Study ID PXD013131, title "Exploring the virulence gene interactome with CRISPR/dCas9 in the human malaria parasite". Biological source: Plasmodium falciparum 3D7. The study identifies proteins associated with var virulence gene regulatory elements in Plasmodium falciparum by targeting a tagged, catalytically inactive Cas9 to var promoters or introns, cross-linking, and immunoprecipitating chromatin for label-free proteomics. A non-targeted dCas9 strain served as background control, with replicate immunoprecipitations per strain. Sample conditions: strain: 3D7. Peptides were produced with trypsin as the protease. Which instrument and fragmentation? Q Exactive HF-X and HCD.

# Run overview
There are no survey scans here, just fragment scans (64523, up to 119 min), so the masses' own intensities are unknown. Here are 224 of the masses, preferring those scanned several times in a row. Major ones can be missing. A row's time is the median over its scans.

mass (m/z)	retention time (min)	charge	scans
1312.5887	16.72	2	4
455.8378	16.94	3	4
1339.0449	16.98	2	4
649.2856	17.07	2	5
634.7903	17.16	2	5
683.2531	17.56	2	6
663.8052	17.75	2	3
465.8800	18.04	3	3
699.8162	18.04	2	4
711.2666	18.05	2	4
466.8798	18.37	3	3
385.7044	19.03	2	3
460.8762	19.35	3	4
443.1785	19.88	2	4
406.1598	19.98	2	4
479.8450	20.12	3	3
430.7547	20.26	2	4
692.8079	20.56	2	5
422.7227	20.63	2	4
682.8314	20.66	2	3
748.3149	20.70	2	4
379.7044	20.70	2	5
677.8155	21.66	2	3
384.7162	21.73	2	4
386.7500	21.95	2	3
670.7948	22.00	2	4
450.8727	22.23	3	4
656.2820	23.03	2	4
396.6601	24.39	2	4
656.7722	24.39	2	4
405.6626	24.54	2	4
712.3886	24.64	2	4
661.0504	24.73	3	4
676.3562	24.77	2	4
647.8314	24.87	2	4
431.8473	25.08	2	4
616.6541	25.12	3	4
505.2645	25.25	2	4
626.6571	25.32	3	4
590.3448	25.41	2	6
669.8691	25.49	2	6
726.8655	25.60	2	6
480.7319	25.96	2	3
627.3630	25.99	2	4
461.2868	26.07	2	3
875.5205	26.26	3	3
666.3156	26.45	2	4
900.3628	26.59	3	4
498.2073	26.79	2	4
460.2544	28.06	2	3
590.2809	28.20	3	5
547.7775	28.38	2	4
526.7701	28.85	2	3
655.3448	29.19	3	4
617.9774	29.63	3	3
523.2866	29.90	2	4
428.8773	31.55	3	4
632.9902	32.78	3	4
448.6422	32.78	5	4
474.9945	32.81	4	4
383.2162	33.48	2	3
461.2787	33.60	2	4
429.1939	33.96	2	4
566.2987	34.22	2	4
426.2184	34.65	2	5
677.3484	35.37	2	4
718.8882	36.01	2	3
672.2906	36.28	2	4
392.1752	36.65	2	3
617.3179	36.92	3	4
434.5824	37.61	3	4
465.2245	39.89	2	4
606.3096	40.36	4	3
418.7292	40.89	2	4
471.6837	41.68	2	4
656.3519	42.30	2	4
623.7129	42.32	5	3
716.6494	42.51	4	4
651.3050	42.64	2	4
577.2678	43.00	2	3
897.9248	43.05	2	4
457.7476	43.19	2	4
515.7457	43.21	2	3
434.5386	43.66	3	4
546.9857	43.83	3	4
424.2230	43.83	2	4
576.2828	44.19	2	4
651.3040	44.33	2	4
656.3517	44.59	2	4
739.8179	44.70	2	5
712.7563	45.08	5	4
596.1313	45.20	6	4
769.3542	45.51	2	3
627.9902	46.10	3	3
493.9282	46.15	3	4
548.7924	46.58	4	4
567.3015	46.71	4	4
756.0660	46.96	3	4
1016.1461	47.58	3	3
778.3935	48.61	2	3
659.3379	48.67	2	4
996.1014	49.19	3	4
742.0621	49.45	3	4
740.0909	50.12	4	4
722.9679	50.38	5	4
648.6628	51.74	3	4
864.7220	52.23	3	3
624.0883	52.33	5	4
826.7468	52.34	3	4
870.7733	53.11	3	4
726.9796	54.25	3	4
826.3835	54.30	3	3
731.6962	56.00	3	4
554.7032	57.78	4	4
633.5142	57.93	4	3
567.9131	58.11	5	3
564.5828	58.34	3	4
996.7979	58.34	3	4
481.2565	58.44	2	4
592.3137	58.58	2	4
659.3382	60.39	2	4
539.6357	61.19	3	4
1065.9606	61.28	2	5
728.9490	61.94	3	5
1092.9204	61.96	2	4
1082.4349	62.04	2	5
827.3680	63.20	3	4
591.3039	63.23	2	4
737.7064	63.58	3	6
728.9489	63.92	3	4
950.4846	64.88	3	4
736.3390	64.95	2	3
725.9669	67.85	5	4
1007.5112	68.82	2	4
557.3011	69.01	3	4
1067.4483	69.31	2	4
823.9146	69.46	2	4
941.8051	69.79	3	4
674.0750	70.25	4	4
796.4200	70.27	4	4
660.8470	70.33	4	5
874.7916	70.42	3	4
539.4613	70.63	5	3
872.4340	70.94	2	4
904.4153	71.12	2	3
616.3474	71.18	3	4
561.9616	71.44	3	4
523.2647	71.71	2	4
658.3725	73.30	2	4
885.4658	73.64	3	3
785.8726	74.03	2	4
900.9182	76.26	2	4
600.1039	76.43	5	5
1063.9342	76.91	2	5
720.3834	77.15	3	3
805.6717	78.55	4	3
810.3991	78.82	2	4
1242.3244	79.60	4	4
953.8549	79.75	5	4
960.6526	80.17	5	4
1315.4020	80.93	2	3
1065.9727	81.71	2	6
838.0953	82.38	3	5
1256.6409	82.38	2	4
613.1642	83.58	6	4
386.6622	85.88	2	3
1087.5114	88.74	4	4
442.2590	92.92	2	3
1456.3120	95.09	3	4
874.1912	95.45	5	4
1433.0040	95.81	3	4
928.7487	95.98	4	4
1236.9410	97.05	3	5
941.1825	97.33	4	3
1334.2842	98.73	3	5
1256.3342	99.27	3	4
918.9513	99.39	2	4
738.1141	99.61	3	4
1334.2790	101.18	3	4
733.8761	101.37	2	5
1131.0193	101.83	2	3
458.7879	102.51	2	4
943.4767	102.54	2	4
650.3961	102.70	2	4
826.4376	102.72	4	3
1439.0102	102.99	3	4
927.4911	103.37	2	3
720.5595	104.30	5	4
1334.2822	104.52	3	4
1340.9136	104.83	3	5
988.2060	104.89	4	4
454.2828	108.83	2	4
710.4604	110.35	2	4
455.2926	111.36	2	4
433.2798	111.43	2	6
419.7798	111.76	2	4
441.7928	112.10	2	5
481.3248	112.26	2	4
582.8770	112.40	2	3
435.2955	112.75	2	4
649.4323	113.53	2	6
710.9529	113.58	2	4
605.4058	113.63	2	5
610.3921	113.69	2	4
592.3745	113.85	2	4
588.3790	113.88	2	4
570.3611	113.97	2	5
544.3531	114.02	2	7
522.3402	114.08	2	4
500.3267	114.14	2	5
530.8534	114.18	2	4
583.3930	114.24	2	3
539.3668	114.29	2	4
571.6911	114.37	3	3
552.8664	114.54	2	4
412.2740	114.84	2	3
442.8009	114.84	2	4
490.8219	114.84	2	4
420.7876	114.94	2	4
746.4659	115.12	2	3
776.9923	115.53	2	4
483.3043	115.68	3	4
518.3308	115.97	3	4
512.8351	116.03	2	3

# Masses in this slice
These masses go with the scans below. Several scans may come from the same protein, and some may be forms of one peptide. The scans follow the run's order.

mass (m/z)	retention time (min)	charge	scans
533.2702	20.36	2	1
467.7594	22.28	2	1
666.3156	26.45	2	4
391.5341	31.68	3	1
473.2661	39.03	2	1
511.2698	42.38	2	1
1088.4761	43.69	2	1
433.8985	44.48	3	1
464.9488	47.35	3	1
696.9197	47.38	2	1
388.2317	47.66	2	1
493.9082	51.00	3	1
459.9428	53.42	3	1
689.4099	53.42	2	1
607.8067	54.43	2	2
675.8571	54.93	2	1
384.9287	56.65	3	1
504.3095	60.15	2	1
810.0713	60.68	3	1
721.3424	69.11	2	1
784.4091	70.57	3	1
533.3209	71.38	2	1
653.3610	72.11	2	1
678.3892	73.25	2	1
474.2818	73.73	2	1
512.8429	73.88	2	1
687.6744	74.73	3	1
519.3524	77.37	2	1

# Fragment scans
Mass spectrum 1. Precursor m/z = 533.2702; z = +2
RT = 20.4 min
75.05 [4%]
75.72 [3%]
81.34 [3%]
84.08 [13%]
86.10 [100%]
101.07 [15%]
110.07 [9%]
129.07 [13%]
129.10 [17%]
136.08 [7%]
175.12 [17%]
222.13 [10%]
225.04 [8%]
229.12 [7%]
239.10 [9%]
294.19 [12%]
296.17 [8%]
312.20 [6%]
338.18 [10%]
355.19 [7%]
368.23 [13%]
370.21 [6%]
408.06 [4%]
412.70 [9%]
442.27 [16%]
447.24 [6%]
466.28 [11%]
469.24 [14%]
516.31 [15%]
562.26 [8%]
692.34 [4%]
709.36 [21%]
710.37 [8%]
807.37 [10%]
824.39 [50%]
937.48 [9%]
Ion assignments:
175.12 y1
338.18 y2
466.28 y3
709.36 y5
355.19 y5(2+)
824.39 y6
412.70 y6(2+)
937.48 y7
469.24 y7(2+)
129.07 b2
692.34 y5-NH3
807.37 y6-NH3
101.07 a2
229.12 int ID
84.08 immonium K-NH3
86.10 immonium L/I
136.08 immonium Y
Assignment: GAIDNEKYR (confidence 99%)

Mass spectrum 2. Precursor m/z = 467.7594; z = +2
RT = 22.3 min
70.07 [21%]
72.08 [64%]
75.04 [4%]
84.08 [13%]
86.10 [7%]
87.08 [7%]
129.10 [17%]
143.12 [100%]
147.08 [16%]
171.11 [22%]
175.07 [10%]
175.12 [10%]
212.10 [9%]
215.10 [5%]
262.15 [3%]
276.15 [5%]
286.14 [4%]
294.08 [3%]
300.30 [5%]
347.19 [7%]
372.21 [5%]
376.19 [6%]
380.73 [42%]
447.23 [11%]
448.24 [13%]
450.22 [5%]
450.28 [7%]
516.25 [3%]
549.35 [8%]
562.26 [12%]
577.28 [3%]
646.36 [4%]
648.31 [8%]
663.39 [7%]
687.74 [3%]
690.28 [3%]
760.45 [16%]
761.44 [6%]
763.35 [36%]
Ion assignments:
175.12 y1
450.28 y3
549.35 y4
663.39 y5
760.45 y6
380.73 y6(2+)
175.07 b2
646.36 y5-NH3
372.21 y6-NH3(2+)
147.08 a2
70.07 immonium P
72.08 immonium V
84.08 immonium K-NH3
Assignment: SSPNVFKR (confidence 99%)
Probable co-eluting peptide: AVDAETAEK, 2+, precursor 467.23. Ions: b2 171.11, y2 276.15, b3 286.14, y4 448.24, y5 577.28, y6 648.31

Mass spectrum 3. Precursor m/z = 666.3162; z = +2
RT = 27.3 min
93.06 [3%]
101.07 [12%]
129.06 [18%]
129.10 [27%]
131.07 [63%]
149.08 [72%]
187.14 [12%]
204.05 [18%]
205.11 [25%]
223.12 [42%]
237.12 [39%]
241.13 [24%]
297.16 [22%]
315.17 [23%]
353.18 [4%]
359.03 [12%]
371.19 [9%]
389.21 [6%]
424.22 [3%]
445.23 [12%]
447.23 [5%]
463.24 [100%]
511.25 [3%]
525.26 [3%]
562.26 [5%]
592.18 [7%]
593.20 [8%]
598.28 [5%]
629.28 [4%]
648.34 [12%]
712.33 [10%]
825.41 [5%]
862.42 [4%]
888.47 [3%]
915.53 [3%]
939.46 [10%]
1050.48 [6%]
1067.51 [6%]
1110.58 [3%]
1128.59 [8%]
Ion assignments:
424.22 y3
511.25 y4
598.28 y5
712.33 y6
825.41 y7
939.46 y8
1067.51 y9
129.10 y1-H2O
1050.48 y9-NH3
525.26 y9-H2O(2+)
237.12 a2
101.07 immonium Q
Assignment: TYQNINSSYNK (confidence 90%)

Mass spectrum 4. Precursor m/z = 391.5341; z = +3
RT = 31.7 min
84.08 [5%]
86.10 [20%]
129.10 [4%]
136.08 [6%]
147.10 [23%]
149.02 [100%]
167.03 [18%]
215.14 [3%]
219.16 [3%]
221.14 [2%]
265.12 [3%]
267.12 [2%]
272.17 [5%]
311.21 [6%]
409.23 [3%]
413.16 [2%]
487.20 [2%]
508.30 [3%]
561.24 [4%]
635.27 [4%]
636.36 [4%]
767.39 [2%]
Ion assignments:
272.17 y2
409.23 y3
508.30 y4
636.36 y5
767.39 y6
215.14 a2
86.10 immonium L/I
136.08 immonium Y
Assignment: IEYMQVHPR (confidence 99%)

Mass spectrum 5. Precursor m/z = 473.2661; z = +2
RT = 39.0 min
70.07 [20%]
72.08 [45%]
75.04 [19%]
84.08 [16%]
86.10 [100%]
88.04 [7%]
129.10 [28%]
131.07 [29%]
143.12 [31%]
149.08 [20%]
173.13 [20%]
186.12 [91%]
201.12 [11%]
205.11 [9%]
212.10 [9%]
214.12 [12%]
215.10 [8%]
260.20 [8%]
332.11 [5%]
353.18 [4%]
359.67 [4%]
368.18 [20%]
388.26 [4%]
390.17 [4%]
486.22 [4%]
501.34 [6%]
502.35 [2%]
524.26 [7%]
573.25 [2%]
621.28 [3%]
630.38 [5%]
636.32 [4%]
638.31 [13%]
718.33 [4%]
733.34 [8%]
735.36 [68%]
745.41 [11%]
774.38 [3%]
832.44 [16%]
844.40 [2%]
Ion assignments:
260.20 y2
388.26 y3
501.34 y4
630.38 y5
745.41 y6
832.44 y7
201.12 b2
129.10 y1-H2O
173.13 a2
332.11 int SDE
486.22 int DEIQ
84.08 immonium K-NH3
86.10 immonium L/I
88.04 immonium D
Assignment: LSDEIQIK (confidence 99%)

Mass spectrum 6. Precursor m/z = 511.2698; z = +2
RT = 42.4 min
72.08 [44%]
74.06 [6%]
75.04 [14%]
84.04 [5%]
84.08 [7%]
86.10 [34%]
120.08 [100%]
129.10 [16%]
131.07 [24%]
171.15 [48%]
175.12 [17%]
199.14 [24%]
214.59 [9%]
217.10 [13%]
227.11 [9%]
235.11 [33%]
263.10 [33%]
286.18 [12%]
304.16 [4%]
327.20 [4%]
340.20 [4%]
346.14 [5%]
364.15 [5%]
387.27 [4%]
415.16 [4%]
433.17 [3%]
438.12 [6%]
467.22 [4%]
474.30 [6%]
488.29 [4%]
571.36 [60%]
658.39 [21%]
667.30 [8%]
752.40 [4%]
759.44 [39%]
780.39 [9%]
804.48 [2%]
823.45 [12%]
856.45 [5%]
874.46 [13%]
Ion assignments:
175.12 y1
387.27 y3
474.30 y4
571.36 y5
286.18 y5(2+)
658.39 y6
759.44 y7
874.46 y8
263.10 b2
364.15 b3
856.45 y8-H2O
346.14 b3-H2O
433.17 b4-H2O
235.11 a2
72.08 immonium V
74.06 immonium T
86.10 immonium L/I
120.08 immonium F
Assignment: FDTSPSIVR (confidence 99%)

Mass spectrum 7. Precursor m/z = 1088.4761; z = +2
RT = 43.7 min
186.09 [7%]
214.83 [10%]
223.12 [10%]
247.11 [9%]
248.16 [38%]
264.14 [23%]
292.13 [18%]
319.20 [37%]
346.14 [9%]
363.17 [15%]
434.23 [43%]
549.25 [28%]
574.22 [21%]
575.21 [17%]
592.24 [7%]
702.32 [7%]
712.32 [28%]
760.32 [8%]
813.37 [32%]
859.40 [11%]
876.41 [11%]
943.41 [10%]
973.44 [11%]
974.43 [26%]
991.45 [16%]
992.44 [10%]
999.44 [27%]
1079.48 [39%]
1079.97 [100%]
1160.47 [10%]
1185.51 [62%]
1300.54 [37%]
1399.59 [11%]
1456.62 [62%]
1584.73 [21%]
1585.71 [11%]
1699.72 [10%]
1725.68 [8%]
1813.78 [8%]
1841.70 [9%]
Ion assignments:
248.16 y2
319.20 y3
434.23 y4
549.25 y5
712.32 y6
813.37 y7
999.44 y8
1185.51 y10
1300.54 y11
1399.59 y12
1456.62 y13
1584.73 y14
1699.72 y15
1813.78 y16
292.13 b2
363.17 b3
592.24 b5
876.41 b8
991.45 b9
346.14 b3-NH3
574.22 b5-H2O
575.21 b5-NH3
702.32 b6-H2O
760.32 b7-NH3
859.40 b8-NH3
973.44 b9-H2O
974.43 b9-NH3
1160.47 b11-NH3
264.14 a2
1079.48 precursor-H2O(2+)
1079.97 precursor-NH3(2+)
186.09 int AN
Assignment: QYANDKGVDGEWTYDDATK (confidence 75%)

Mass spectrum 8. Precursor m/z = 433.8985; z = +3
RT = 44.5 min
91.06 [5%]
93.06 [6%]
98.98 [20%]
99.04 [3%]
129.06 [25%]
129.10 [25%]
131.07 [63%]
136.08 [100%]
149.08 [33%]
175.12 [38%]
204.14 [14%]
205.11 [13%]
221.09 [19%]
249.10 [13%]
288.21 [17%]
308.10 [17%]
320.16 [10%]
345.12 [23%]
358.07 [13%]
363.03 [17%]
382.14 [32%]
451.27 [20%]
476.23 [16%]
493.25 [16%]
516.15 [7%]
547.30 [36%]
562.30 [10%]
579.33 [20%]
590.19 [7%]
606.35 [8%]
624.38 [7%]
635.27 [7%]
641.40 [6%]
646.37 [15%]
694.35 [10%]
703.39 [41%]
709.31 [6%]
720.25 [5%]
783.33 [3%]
Ion assignments:
175.12 y1
288.21 y2
451.27 y3
579.33 y4
694.35 y5
493.25 b4
562.30 y4-NH3
249.10 b2-NH3
476.23 b4-NH3
136.08 immonium Y
Assignment: QHINIDQYIR (confidence 99%)

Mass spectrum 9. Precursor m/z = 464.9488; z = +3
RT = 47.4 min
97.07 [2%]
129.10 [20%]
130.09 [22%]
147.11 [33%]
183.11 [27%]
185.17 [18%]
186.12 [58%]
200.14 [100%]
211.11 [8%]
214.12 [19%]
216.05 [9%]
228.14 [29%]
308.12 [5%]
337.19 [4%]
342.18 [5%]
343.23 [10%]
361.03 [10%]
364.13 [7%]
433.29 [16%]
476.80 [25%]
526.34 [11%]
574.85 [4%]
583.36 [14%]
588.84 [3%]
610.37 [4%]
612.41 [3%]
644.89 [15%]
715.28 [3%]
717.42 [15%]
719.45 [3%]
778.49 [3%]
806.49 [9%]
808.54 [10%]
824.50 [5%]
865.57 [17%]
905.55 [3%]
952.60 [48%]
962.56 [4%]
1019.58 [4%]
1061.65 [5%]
Ion assignments:
147.11 y1
343.23 y3
808.54 y7
865.57 y8
433.29 y8(2+)
952.60 y9
476.80 y9(2+)
526.34 y10(2+)
583.36 y11(2+)
228.14 b2
342.18 b3
129.10 y1-H2O
130.09 y1-NH3
574.85 y11-NH3(2+)
211.11 b2-NH3
200.14 a2
186.12 int NV-CO
214.12 int NV
Assignment: NLNVSGPVRLPVK (confidence 99%)

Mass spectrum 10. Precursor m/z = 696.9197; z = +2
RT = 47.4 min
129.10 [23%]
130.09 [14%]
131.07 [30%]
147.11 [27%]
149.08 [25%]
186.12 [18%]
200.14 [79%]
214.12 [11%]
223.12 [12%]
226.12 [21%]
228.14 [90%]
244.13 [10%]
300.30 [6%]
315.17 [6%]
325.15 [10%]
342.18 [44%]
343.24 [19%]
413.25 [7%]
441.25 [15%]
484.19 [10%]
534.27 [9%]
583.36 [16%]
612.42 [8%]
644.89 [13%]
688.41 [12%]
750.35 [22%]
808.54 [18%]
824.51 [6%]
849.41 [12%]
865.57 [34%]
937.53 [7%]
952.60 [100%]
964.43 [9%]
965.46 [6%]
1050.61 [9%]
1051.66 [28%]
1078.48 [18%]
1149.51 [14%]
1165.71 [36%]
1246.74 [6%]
Same neutral mass as scan 9, at another charge and at about the same time. The peaks in common include that scan's b2, b3, y1, y3, y7, y8, y9 and y11(2+).
Ion assignments:
147.11 y1
343.24 y3
612.42 y5
808.54 y7
865.57 y8
952.60 y9
1051.66 y10
1165.71 y11
583.36 y11(2+)
228.14 b2
342.18 b3
441.25 b4
937.53 b9
1050.61 b10
1246.74 b12
129.10 y1-H2O
130.09 y1-NH3
325.15 b3-NH3
200.14 a2
413.25 a4
688.41 precursor-NH3(2+)
186.12 int NV-CO
214.12 int NV
226.12 int VSG-H2O
244.13 int VSG
Assignment: NLNVSGPVRLPVK (confidence 99%)

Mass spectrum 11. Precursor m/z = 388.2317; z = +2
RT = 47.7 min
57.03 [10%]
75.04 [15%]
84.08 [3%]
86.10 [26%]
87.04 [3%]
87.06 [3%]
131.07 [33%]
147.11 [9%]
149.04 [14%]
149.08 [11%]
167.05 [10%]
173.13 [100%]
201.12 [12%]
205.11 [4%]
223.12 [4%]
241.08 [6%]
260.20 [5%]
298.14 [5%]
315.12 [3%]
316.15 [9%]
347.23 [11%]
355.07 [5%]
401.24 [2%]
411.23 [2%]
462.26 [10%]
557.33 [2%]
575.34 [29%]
Ion assignments:
147.11 y1
260.20 y2
347.23 y3
462.26 y4
575.34 y5
201.12 b2
223.12 y4-NH3(2+)
557.33 y5-H2O
411.23 b4-H2O
173.13 a2
298.14 int IDS-H2O
316.15 int IDS
84.08 immonium K-NH3
86.10 immonium L/I
Assignment: SIIDSLK (confidence 98%)

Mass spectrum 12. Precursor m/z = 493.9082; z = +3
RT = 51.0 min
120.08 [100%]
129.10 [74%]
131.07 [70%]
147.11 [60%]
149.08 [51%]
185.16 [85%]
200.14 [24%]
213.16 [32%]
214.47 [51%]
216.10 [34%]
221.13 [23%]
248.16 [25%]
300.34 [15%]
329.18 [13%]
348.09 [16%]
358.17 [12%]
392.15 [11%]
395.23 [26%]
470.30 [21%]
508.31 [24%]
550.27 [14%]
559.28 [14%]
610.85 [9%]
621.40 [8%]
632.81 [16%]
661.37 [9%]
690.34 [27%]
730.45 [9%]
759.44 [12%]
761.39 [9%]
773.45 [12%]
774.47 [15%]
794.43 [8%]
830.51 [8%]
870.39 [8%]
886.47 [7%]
Ion assignments:
147.11 y1
248.16 y2
395.23 y3
508.31 y4
621.40 y5
559.28 y9(2+)
632.81 y10(2+)
216.10 b2
129.10 y1-H2O
550.27 y9-H2O(2+)
392.15 int FED
120.08 immonium F
Assignment: NTFEDDHIIFTK (confidence 99%)

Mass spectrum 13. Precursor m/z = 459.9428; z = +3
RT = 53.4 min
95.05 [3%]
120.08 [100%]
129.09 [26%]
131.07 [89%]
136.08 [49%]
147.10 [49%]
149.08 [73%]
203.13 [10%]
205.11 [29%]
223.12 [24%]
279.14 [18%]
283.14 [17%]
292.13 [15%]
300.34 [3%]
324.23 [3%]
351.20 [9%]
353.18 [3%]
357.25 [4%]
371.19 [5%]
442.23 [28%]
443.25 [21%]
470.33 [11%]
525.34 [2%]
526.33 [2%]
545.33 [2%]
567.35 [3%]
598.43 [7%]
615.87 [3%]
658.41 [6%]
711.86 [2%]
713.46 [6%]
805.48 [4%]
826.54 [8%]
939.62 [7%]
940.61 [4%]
Ion assignments:
470.33 y4
598.43 y5
713.46 y6
826.54 y7
939.62 y8
615.87 y10(2+)
525.34 y9-H2O(2+)
283.14 a2
324.23 int PII
120.08 immonium F
136.08 immonium Y
Assignment: FYQIIDKPIIK (confidence 98%)

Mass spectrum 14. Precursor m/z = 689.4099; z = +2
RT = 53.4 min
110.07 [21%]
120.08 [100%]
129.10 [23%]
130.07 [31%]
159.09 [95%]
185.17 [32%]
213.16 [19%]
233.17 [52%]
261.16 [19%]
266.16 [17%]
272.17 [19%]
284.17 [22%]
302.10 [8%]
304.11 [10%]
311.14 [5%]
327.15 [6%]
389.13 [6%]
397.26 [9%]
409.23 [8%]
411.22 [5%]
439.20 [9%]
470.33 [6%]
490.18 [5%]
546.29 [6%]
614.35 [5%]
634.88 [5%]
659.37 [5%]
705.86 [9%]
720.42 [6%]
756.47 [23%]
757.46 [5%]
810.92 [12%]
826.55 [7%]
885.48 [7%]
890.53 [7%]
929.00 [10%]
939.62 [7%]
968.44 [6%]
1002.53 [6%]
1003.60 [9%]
Same neutral mass as scan 13, at another charge and at about the same time. Shared peaks include that scan's y4, y7 and y8.
Ion assignments:
470.33 y4
826.55 y7
939.62 y8
311.14 b2
439.20 b3
129.10 y1-H2O
120.08 immonium F
Assignment: FYQIIDKPIIK (confidence 90%)

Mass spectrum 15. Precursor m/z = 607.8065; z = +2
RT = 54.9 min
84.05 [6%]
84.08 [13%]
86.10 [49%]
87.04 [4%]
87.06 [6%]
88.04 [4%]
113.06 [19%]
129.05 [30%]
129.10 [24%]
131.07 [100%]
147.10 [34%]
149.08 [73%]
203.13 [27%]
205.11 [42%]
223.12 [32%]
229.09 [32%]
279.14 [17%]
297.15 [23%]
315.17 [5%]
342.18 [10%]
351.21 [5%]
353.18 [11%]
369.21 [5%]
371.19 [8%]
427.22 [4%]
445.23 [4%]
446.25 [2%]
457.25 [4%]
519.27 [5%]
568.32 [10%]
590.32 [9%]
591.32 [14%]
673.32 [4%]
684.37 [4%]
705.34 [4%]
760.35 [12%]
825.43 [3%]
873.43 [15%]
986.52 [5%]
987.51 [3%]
Ion assignments:
457.25 y3
673.32 y5
760.35 y6
873.43 y7
986.52 y8
229.09 b2
342.18 b3
129.10 y1-H2O
87.06 a1
84.05 immonium E-H2O
84.08 immonium K-NH3
86.10 immonium L/I
Assignment: NNILSSEYFK (confidence 99%)

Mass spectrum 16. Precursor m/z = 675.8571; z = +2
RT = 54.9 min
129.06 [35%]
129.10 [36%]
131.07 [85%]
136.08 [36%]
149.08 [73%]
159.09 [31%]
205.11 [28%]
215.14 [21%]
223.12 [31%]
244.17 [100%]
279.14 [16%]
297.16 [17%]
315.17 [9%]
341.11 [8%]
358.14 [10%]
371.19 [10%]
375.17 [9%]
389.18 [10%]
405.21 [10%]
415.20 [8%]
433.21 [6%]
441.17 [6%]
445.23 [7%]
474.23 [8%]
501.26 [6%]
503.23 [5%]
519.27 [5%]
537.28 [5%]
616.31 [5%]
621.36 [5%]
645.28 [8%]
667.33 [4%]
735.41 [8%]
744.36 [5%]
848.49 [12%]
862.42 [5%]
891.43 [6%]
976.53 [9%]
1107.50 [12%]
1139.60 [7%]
Ion assignments:
244.17 y2
621.36 y5
735.41 y6
848.49 y7
976.53 y8
1139.60 y9
375.17 b3
503.23 b4
616.31 b5
129.10 y1-H2O
358.14 b3-NH3
667.33 precursor-NH3(2+)
389.18 int PYQ
405.21 int YQL
136.08 immonium Y
Assignment: NPYQLNYTIPK (confidence 99%)

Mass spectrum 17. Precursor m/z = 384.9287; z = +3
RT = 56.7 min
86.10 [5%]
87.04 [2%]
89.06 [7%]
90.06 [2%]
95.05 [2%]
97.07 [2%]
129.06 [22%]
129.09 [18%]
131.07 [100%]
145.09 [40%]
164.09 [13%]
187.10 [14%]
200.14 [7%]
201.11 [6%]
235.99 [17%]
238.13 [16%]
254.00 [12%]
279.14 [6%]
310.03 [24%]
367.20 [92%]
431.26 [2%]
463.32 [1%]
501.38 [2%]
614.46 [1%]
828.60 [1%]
Ion assignments:
501.38 y4
614.46 y5
828.60 y7
463.32 y8(2+)
200.14 a2
86.10 immonium L/I
Assignment: NLPTILLLKK (confidence 90%)

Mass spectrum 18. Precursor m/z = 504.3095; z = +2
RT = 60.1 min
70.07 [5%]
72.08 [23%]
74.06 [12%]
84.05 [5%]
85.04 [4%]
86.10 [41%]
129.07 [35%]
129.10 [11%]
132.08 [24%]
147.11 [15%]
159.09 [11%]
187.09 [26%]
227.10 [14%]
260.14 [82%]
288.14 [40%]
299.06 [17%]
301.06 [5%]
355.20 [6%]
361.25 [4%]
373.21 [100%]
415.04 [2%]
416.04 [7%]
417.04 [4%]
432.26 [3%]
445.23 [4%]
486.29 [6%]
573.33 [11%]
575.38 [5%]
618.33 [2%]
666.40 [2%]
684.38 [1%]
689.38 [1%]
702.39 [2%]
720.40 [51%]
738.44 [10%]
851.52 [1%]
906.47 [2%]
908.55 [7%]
Ion assignments:
147.11 y1
361.25 y3
575.38 y5
738.44 y6
851.52 y7
908.55 y8
129.10 a2
72.08 immonium V
74.06 immonium T
86.10 immonium L/I
Assignment: VGIYTLTLK (confidence 99%)

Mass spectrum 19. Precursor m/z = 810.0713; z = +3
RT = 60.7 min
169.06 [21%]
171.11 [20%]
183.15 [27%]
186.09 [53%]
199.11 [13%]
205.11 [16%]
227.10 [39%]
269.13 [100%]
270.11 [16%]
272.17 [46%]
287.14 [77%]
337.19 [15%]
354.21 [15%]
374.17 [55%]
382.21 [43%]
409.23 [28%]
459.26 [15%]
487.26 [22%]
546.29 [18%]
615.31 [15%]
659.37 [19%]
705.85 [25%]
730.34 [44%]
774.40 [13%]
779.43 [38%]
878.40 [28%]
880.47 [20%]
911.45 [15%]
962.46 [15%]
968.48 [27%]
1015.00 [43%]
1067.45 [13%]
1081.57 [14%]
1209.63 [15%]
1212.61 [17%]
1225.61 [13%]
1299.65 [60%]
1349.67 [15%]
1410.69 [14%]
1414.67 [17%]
Ion assignments:
1299.65 y12
1414.67 y13
1015.00 y18(2+)
186.09 b2
287.14 b3
169.06 b2-NH3
269.13 b3-H2O
270.11 b3-NH3
382.21 b4-H2O
374.17 int PEF
487.26 int LPEF
615.31 int PEFIQ
730.34 int PEFIQD
Assignment: GQTLPEFIQDPNAAKANEKDEL (confidence 60%)

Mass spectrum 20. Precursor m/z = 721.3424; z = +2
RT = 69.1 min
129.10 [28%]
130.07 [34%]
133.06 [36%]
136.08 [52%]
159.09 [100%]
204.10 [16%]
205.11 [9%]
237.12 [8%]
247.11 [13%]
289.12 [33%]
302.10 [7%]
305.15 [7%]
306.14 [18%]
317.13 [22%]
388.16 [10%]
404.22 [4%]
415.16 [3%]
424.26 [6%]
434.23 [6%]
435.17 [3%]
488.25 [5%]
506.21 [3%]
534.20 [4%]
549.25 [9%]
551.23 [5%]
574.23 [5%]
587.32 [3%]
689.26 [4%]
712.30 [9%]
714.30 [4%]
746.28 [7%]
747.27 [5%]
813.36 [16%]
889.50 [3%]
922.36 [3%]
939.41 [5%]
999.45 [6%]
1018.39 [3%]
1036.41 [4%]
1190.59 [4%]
Ion assignments:
133.06 y1
204.10 y2
305.15 y3
404.22 y4
317.13 b3
388.16 b4
551.23 b5
939.41 b9
534.20 b5-NH3
136.08 immonium Y
Assignment: NAMAYYGPAVVTAN (confidence 99%)

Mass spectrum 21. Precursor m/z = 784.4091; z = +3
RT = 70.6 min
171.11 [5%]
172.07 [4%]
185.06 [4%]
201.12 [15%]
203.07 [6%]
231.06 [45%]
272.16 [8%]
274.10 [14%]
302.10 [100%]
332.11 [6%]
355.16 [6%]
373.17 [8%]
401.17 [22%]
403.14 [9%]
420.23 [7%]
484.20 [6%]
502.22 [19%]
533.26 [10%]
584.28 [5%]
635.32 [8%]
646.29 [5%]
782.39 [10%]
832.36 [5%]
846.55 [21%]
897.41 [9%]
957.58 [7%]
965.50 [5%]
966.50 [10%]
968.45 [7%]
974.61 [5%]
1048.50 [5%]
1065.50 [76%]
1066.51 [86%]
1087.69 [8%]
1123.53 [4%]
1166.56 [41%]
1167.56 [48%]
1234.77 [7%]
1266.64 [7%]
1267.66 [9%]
Ion assignments:
846.55 y7
974.61 y8
1087.69 y9
1234.77 y10
172.07 b2
957.58 y8-NH3
Assignment: NGSEETEEQLFIQPVYVLKK (confidence 90%)

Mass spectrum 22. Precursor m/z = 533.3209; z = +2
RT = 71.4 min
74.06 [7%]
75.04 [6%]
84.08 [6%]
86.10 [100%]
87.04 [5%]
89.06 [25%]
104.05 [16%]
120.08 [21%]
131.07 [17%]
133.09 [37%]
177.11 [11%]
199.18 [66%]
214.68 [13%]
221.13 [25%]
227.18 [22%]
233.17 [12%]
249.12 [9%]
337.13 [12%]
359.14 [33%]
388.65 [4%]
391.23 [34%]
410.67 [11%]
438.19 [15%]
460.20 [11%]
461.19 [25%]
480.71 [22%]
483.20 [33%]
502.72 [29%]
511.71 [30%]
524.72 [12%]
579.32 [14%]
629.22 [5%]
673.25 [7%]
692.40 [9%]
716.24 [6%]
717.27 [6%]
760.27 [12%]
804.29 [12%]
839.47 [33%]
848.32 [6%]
Ion assignments:
391.23 y3
579.32 y5
692.40 y6
839.47 y7
227.18 b2
199.18 a2
74.06 immonium T
84.08 immonium K-NH3
86.10 immonium L/I
120.08 immonium F
Assignment: IIFISTPFK (confidence 99%)

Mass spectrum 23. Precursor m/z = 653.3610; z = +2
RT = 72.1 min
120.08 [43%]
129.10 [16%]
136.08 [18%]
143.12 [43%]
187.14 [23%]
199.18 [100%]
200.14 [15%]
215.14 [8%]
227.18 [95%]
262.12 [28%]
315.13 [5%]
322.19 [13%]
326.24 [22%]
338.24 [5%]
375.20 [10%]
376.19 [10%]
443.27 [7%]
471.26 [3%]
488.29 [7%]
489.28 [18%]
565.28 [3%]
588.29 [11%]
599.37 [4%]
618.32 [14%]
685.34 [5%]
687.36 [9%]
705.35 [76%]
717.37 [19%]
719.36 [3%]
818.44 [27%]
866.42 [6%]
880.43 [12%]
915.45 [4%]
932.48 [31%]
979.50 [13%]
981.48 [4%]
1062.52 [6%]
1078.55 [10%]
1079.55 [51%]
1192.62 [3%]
Ion assignments:
376.19 y3
489.28 y4
618.32 y5
705.35 y6
818.44 y7
932.48 y8
1079.55 y9
227.18 b2
488.29 b4
915.45 y8-NH3
1062.52 y9-NH3
471.26 b4-NH3
199.18 a2
262.12 int FN
375.20 int LFN
120.08 immonium F
Assignment: LLFNISEISNR (confidence 99%)

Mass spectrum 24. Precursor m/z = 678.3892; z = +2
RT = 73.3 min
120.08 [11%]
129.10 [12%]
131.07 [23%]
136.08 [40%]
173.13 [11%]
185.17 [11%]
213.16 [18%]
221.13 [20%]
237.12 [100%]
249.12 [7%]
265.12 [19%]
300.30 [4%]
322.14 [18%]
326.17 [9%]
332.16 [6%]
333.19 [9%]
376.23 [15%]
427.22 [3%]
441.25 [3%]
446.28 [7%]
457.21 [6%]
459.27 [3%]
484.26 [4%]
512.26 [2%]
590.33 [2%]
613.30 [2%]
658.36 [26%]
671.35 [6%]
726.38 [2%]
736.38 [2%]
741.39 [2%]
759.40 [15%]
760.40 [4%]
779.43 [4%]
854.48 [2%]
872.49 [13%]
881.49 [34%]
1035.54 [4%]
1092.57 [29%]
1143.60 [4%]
Ion assignments:
459.27 y4
671.35 y6
881.49 y8
441.25 y8(2+)
1143.60 y10
213.16 b2
376.23 b3
185.17 a2
326.17 int LPD
136.08 immonium Y
Assignment: IVYVPLPDINGR (confidence 90%)
Probable co-eluting peptide: TYGYLTPDLWK, 2+, precursor 678.85. Ions: b2 265.12, b3 322.14, y2 333.19, y3 446.28, y5 658.36, y6 759.40, y7 872.49, y9 1092.57

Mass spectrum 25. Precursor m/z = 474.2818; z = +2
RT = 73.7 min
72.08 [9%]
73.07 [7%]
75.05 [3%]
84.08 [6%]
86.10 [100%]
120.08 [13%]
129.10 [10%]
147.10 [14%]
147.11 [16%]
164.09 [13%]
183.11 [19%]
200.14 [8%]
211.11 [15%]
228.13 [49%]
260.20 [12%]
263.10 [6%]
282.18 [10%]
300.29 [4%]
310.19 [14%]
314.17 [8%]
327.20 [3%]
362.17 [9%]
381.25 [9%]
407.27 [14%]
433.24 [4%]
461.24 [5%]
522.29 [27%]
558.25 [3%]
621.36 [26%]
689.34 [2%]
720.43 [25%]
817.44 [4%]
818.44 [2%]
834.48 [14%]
Ion assignments:
147.11 y1
260.20 y2
407.27 y3
522.29 y4
621.36 y5
720.43 y6
834.48 y7
228.13 b2
327.20 b3
129.10 y1-H2O
817.44 y7-NH3
211.11 b2-NH3
200.14 a2
263.10 int DF
314.17 int VVD
362.17 int VDF
461.24 int VVDF
72.08 immonium V
84.08 immonium K-NH3
86.10 immonium L/I
120.08 immonium F
Assignment: LNVVDFLK (confidence 99%)

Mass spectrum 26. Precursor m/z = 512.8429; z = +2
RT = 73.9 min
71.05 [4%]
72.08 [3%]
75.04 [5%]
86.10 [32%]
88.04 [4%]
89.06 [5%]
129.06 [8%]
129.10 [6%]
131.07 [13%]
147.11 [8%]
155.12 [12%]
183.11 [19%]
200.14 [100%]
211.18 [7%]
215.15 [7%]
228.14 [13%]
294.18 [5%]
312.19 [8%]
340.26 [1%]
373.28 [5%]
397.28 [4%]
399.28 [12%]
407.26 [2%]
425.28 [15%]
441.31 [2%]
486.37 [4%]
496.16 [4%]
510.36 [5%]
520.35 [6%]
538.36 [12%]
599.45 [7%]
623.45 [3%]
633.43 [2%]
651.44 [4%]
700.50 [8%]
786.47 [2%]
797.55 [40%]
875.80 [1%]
Compared with scan 17, this peptide measures about 128.09 Da lighter. Shifted by that mass, divided by the ion's charge: scan 17's y4 to 373.28 (y3 here), y5 to 486.37 (y4 here), y7 to 700.50 (y6 here), y8(2+) to 399.28 (y7(2+) here).
Ion assignments:
147.11 y1
373.28 y3
486.37 y4
599.45 y5
700.50 y6
797.55 y7
399.28 y7(2+)
228.14 b2
129.10 y1-H2O
200.14 a2
294.18 int LPT-H2O
312.19 int LPT
340.26 int ILL
425.28 int LPTI
441.31 int TILL
538.36 int PTILL
651.44 int PTILLL
86.10 immonium L/I
Assignment: NLPTILLLK (confidence 99%)

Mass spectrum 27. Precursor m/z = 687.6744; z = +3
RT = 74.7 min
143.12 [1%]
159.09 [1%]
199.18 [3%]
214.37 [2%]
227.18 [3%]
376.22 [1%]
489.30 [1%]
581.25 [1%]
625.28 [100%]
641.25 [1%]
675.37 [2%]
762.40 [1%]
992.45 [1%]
Ion assignments:
376.22 y4
489.30 y5
675.37 y7
762.40 y8
992.45 y10
227.18 b2
199.18 a2
159.09 immonium W
Assignment: LIVWNINTDDDSGEIGTAK (confidence 90%)

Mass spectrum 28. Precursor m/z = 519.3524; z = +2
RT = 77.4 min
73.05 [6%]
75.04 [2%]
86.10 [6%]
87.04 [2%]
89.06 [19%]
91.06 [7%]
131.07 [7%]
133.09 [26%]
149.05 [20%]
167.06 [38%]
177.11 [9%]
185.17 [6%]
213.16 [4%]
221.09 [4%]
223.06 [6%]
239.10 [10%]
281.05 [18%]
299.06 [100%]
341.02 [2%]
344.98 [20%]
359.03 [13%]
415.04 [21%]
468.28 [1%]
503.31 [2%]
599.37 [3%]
Ion assignments:
599.37 y5
213.16 b2
185.17 a2
86.10 immonium L/I
Assignment: IVLLPLEKI (confidence 90%)

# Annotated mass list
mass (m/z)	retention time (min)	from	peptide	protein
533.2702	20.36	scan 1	GAIDNEKYR	Small ribosomal subunit protein uS10 (Q8IK02)
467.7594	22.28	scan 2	SSPNVFKR	Photosensitized INA-labeled protein PHIL1 (Q8I253)
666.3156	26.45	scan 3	TYQNINSSYNK	DnaJ protein, putative (Q8IB72)
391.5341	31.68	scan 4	IEYMQVHPR	Inner membrane complex protein (A0A5K1K8Y1)
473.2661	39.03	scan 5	LSDEIQIK	V-type proton ATPase subunit C (Q8I280)
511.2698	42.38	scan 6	FDTSPSIVR	Serine/arginine-rich splicing factor 12 (Q8I468)
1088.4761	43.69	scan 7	QYANDKGVDGEWTYDDATK (uncertain)	-
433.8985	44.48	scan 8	QHINIDQYIR	V-type proton ATPase subunit C (Q8I280)
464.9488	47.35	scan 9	NLNVSGPVRLPVK	Small ribosomal subunit protein uS10 (Q8IK02)
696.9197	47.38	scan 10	NLNVSGPVRLPVK	Small ribosomal subunit protein uS10 (Q8IK02)
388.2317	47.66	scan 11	SIIDSLK	DnaJ protein, putative (Q8IB72)
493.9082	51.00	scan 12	NTFEDDHIIFTK	60S ribosomal subunit protein L24, putative (Q8I441)
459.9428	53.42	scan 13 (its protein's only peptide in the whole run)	FYQIIDKPIIK	Regulator of chromosome condensation, putative (C0H4M6) (rests on one peptide)
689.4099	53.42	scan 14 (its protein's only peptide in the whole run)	FYQIIDKPIIK	Regulator of chromosome condensation, putative (C0H4M6) (rests on one peptide)
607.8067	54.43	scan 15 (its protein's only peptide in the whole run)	NNILSSEYFK	Pre-mRNA-splicing factor 38B, putative (Q8IM21) (rests on one peptide)
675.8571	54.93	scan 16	NPYQLNYTIPK	Inner membrane complex protein (A0A5K1K8Y1)
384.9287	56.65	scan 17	NLPTILLLKK	Thioredoxin-like mero protein (Q8IIV8)
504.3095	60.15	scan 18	VGIYTLTLK	Transmembrane emp24 domain-containing protein, putative (Q8IFP5)
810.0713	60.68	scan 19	GQTLPEFIQDPNAAKANEKDEL (uncertain)	Thioredoxin-like mero protein (Q8IIV8), if the peptide is right
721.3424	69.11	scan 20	NAMAYYGPAVVTAN	Glideosome associated protein with multiple membrane spans 1 (Q8IE80)
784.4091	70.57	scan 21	NGSEETEEQLFIQPVYVLKK	DnaJ protein, putative (Q8IB72)
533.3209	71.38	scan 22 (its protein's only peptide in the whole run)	IIFISTPFK	Phospholipase, putative (C6KTC8) (rests on one peptide)
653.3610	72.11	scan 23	LLFNISEISNR	N-acetyltransferase, GNAT family, putative (Q8IL96)
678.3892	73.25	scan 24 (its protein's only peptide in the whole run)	IVYVPLPDINGR	ATP-dependent zinc metalloprotease FTSH 1 (Q8I526) (rests on one peptide)
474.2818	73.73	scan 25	LNVVDFLK	Acyl-CoA-binding protein, putative (Q8IIH7)
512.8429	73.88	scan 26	NLPTILLLK	Thioredoxin-like mero protein (Q8IIV8)
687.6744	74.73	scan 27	LIVWNINTDDDSGEIGTAK	Receptor for activated c kinase (Q8IBA0)
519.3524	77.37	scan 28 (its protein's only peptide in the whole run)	IVLLPLEKI	Aminomethyltransferase, putative (Q8IKV4) (rests on one peptide)

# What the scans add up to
- Scans 1, 9 and 10: 2 peptides of Small ribosomal subunit protein uS10 (PF3D7_1003500, Q8IK02). These scans cover residues 7-15 and 46-58 of its 118 residues.
- Scans 3, 11 and 21: 3 peptides of DnaJ protein, putative (PF3D7_0823800, Q8IB72). These scans cover residues 374-380, 472-482 and 487-506 of its 655 residues.
- Scans 4 and 16: 2 peptides of Inner membrane complex protein (PF3D7_1345600, A0A5K1K8Y1). These scans cover residues 203-213 and 326-334 of its 370 residues.
- Scans 5 and 8: 2 peptides of V-type proton ATPase subunit C (PF3D7_0106100, Q8I280). These scans cover residues 98-107 and 136-143 of its 383 residues.
- Scans 17 and 26: 2 peptides of Thioredoxin-like mero protein (PF3D7_1104400, Q8IIV8). These scans cover residues 218-227 of its 424 residues. Scan 19 may belong here too.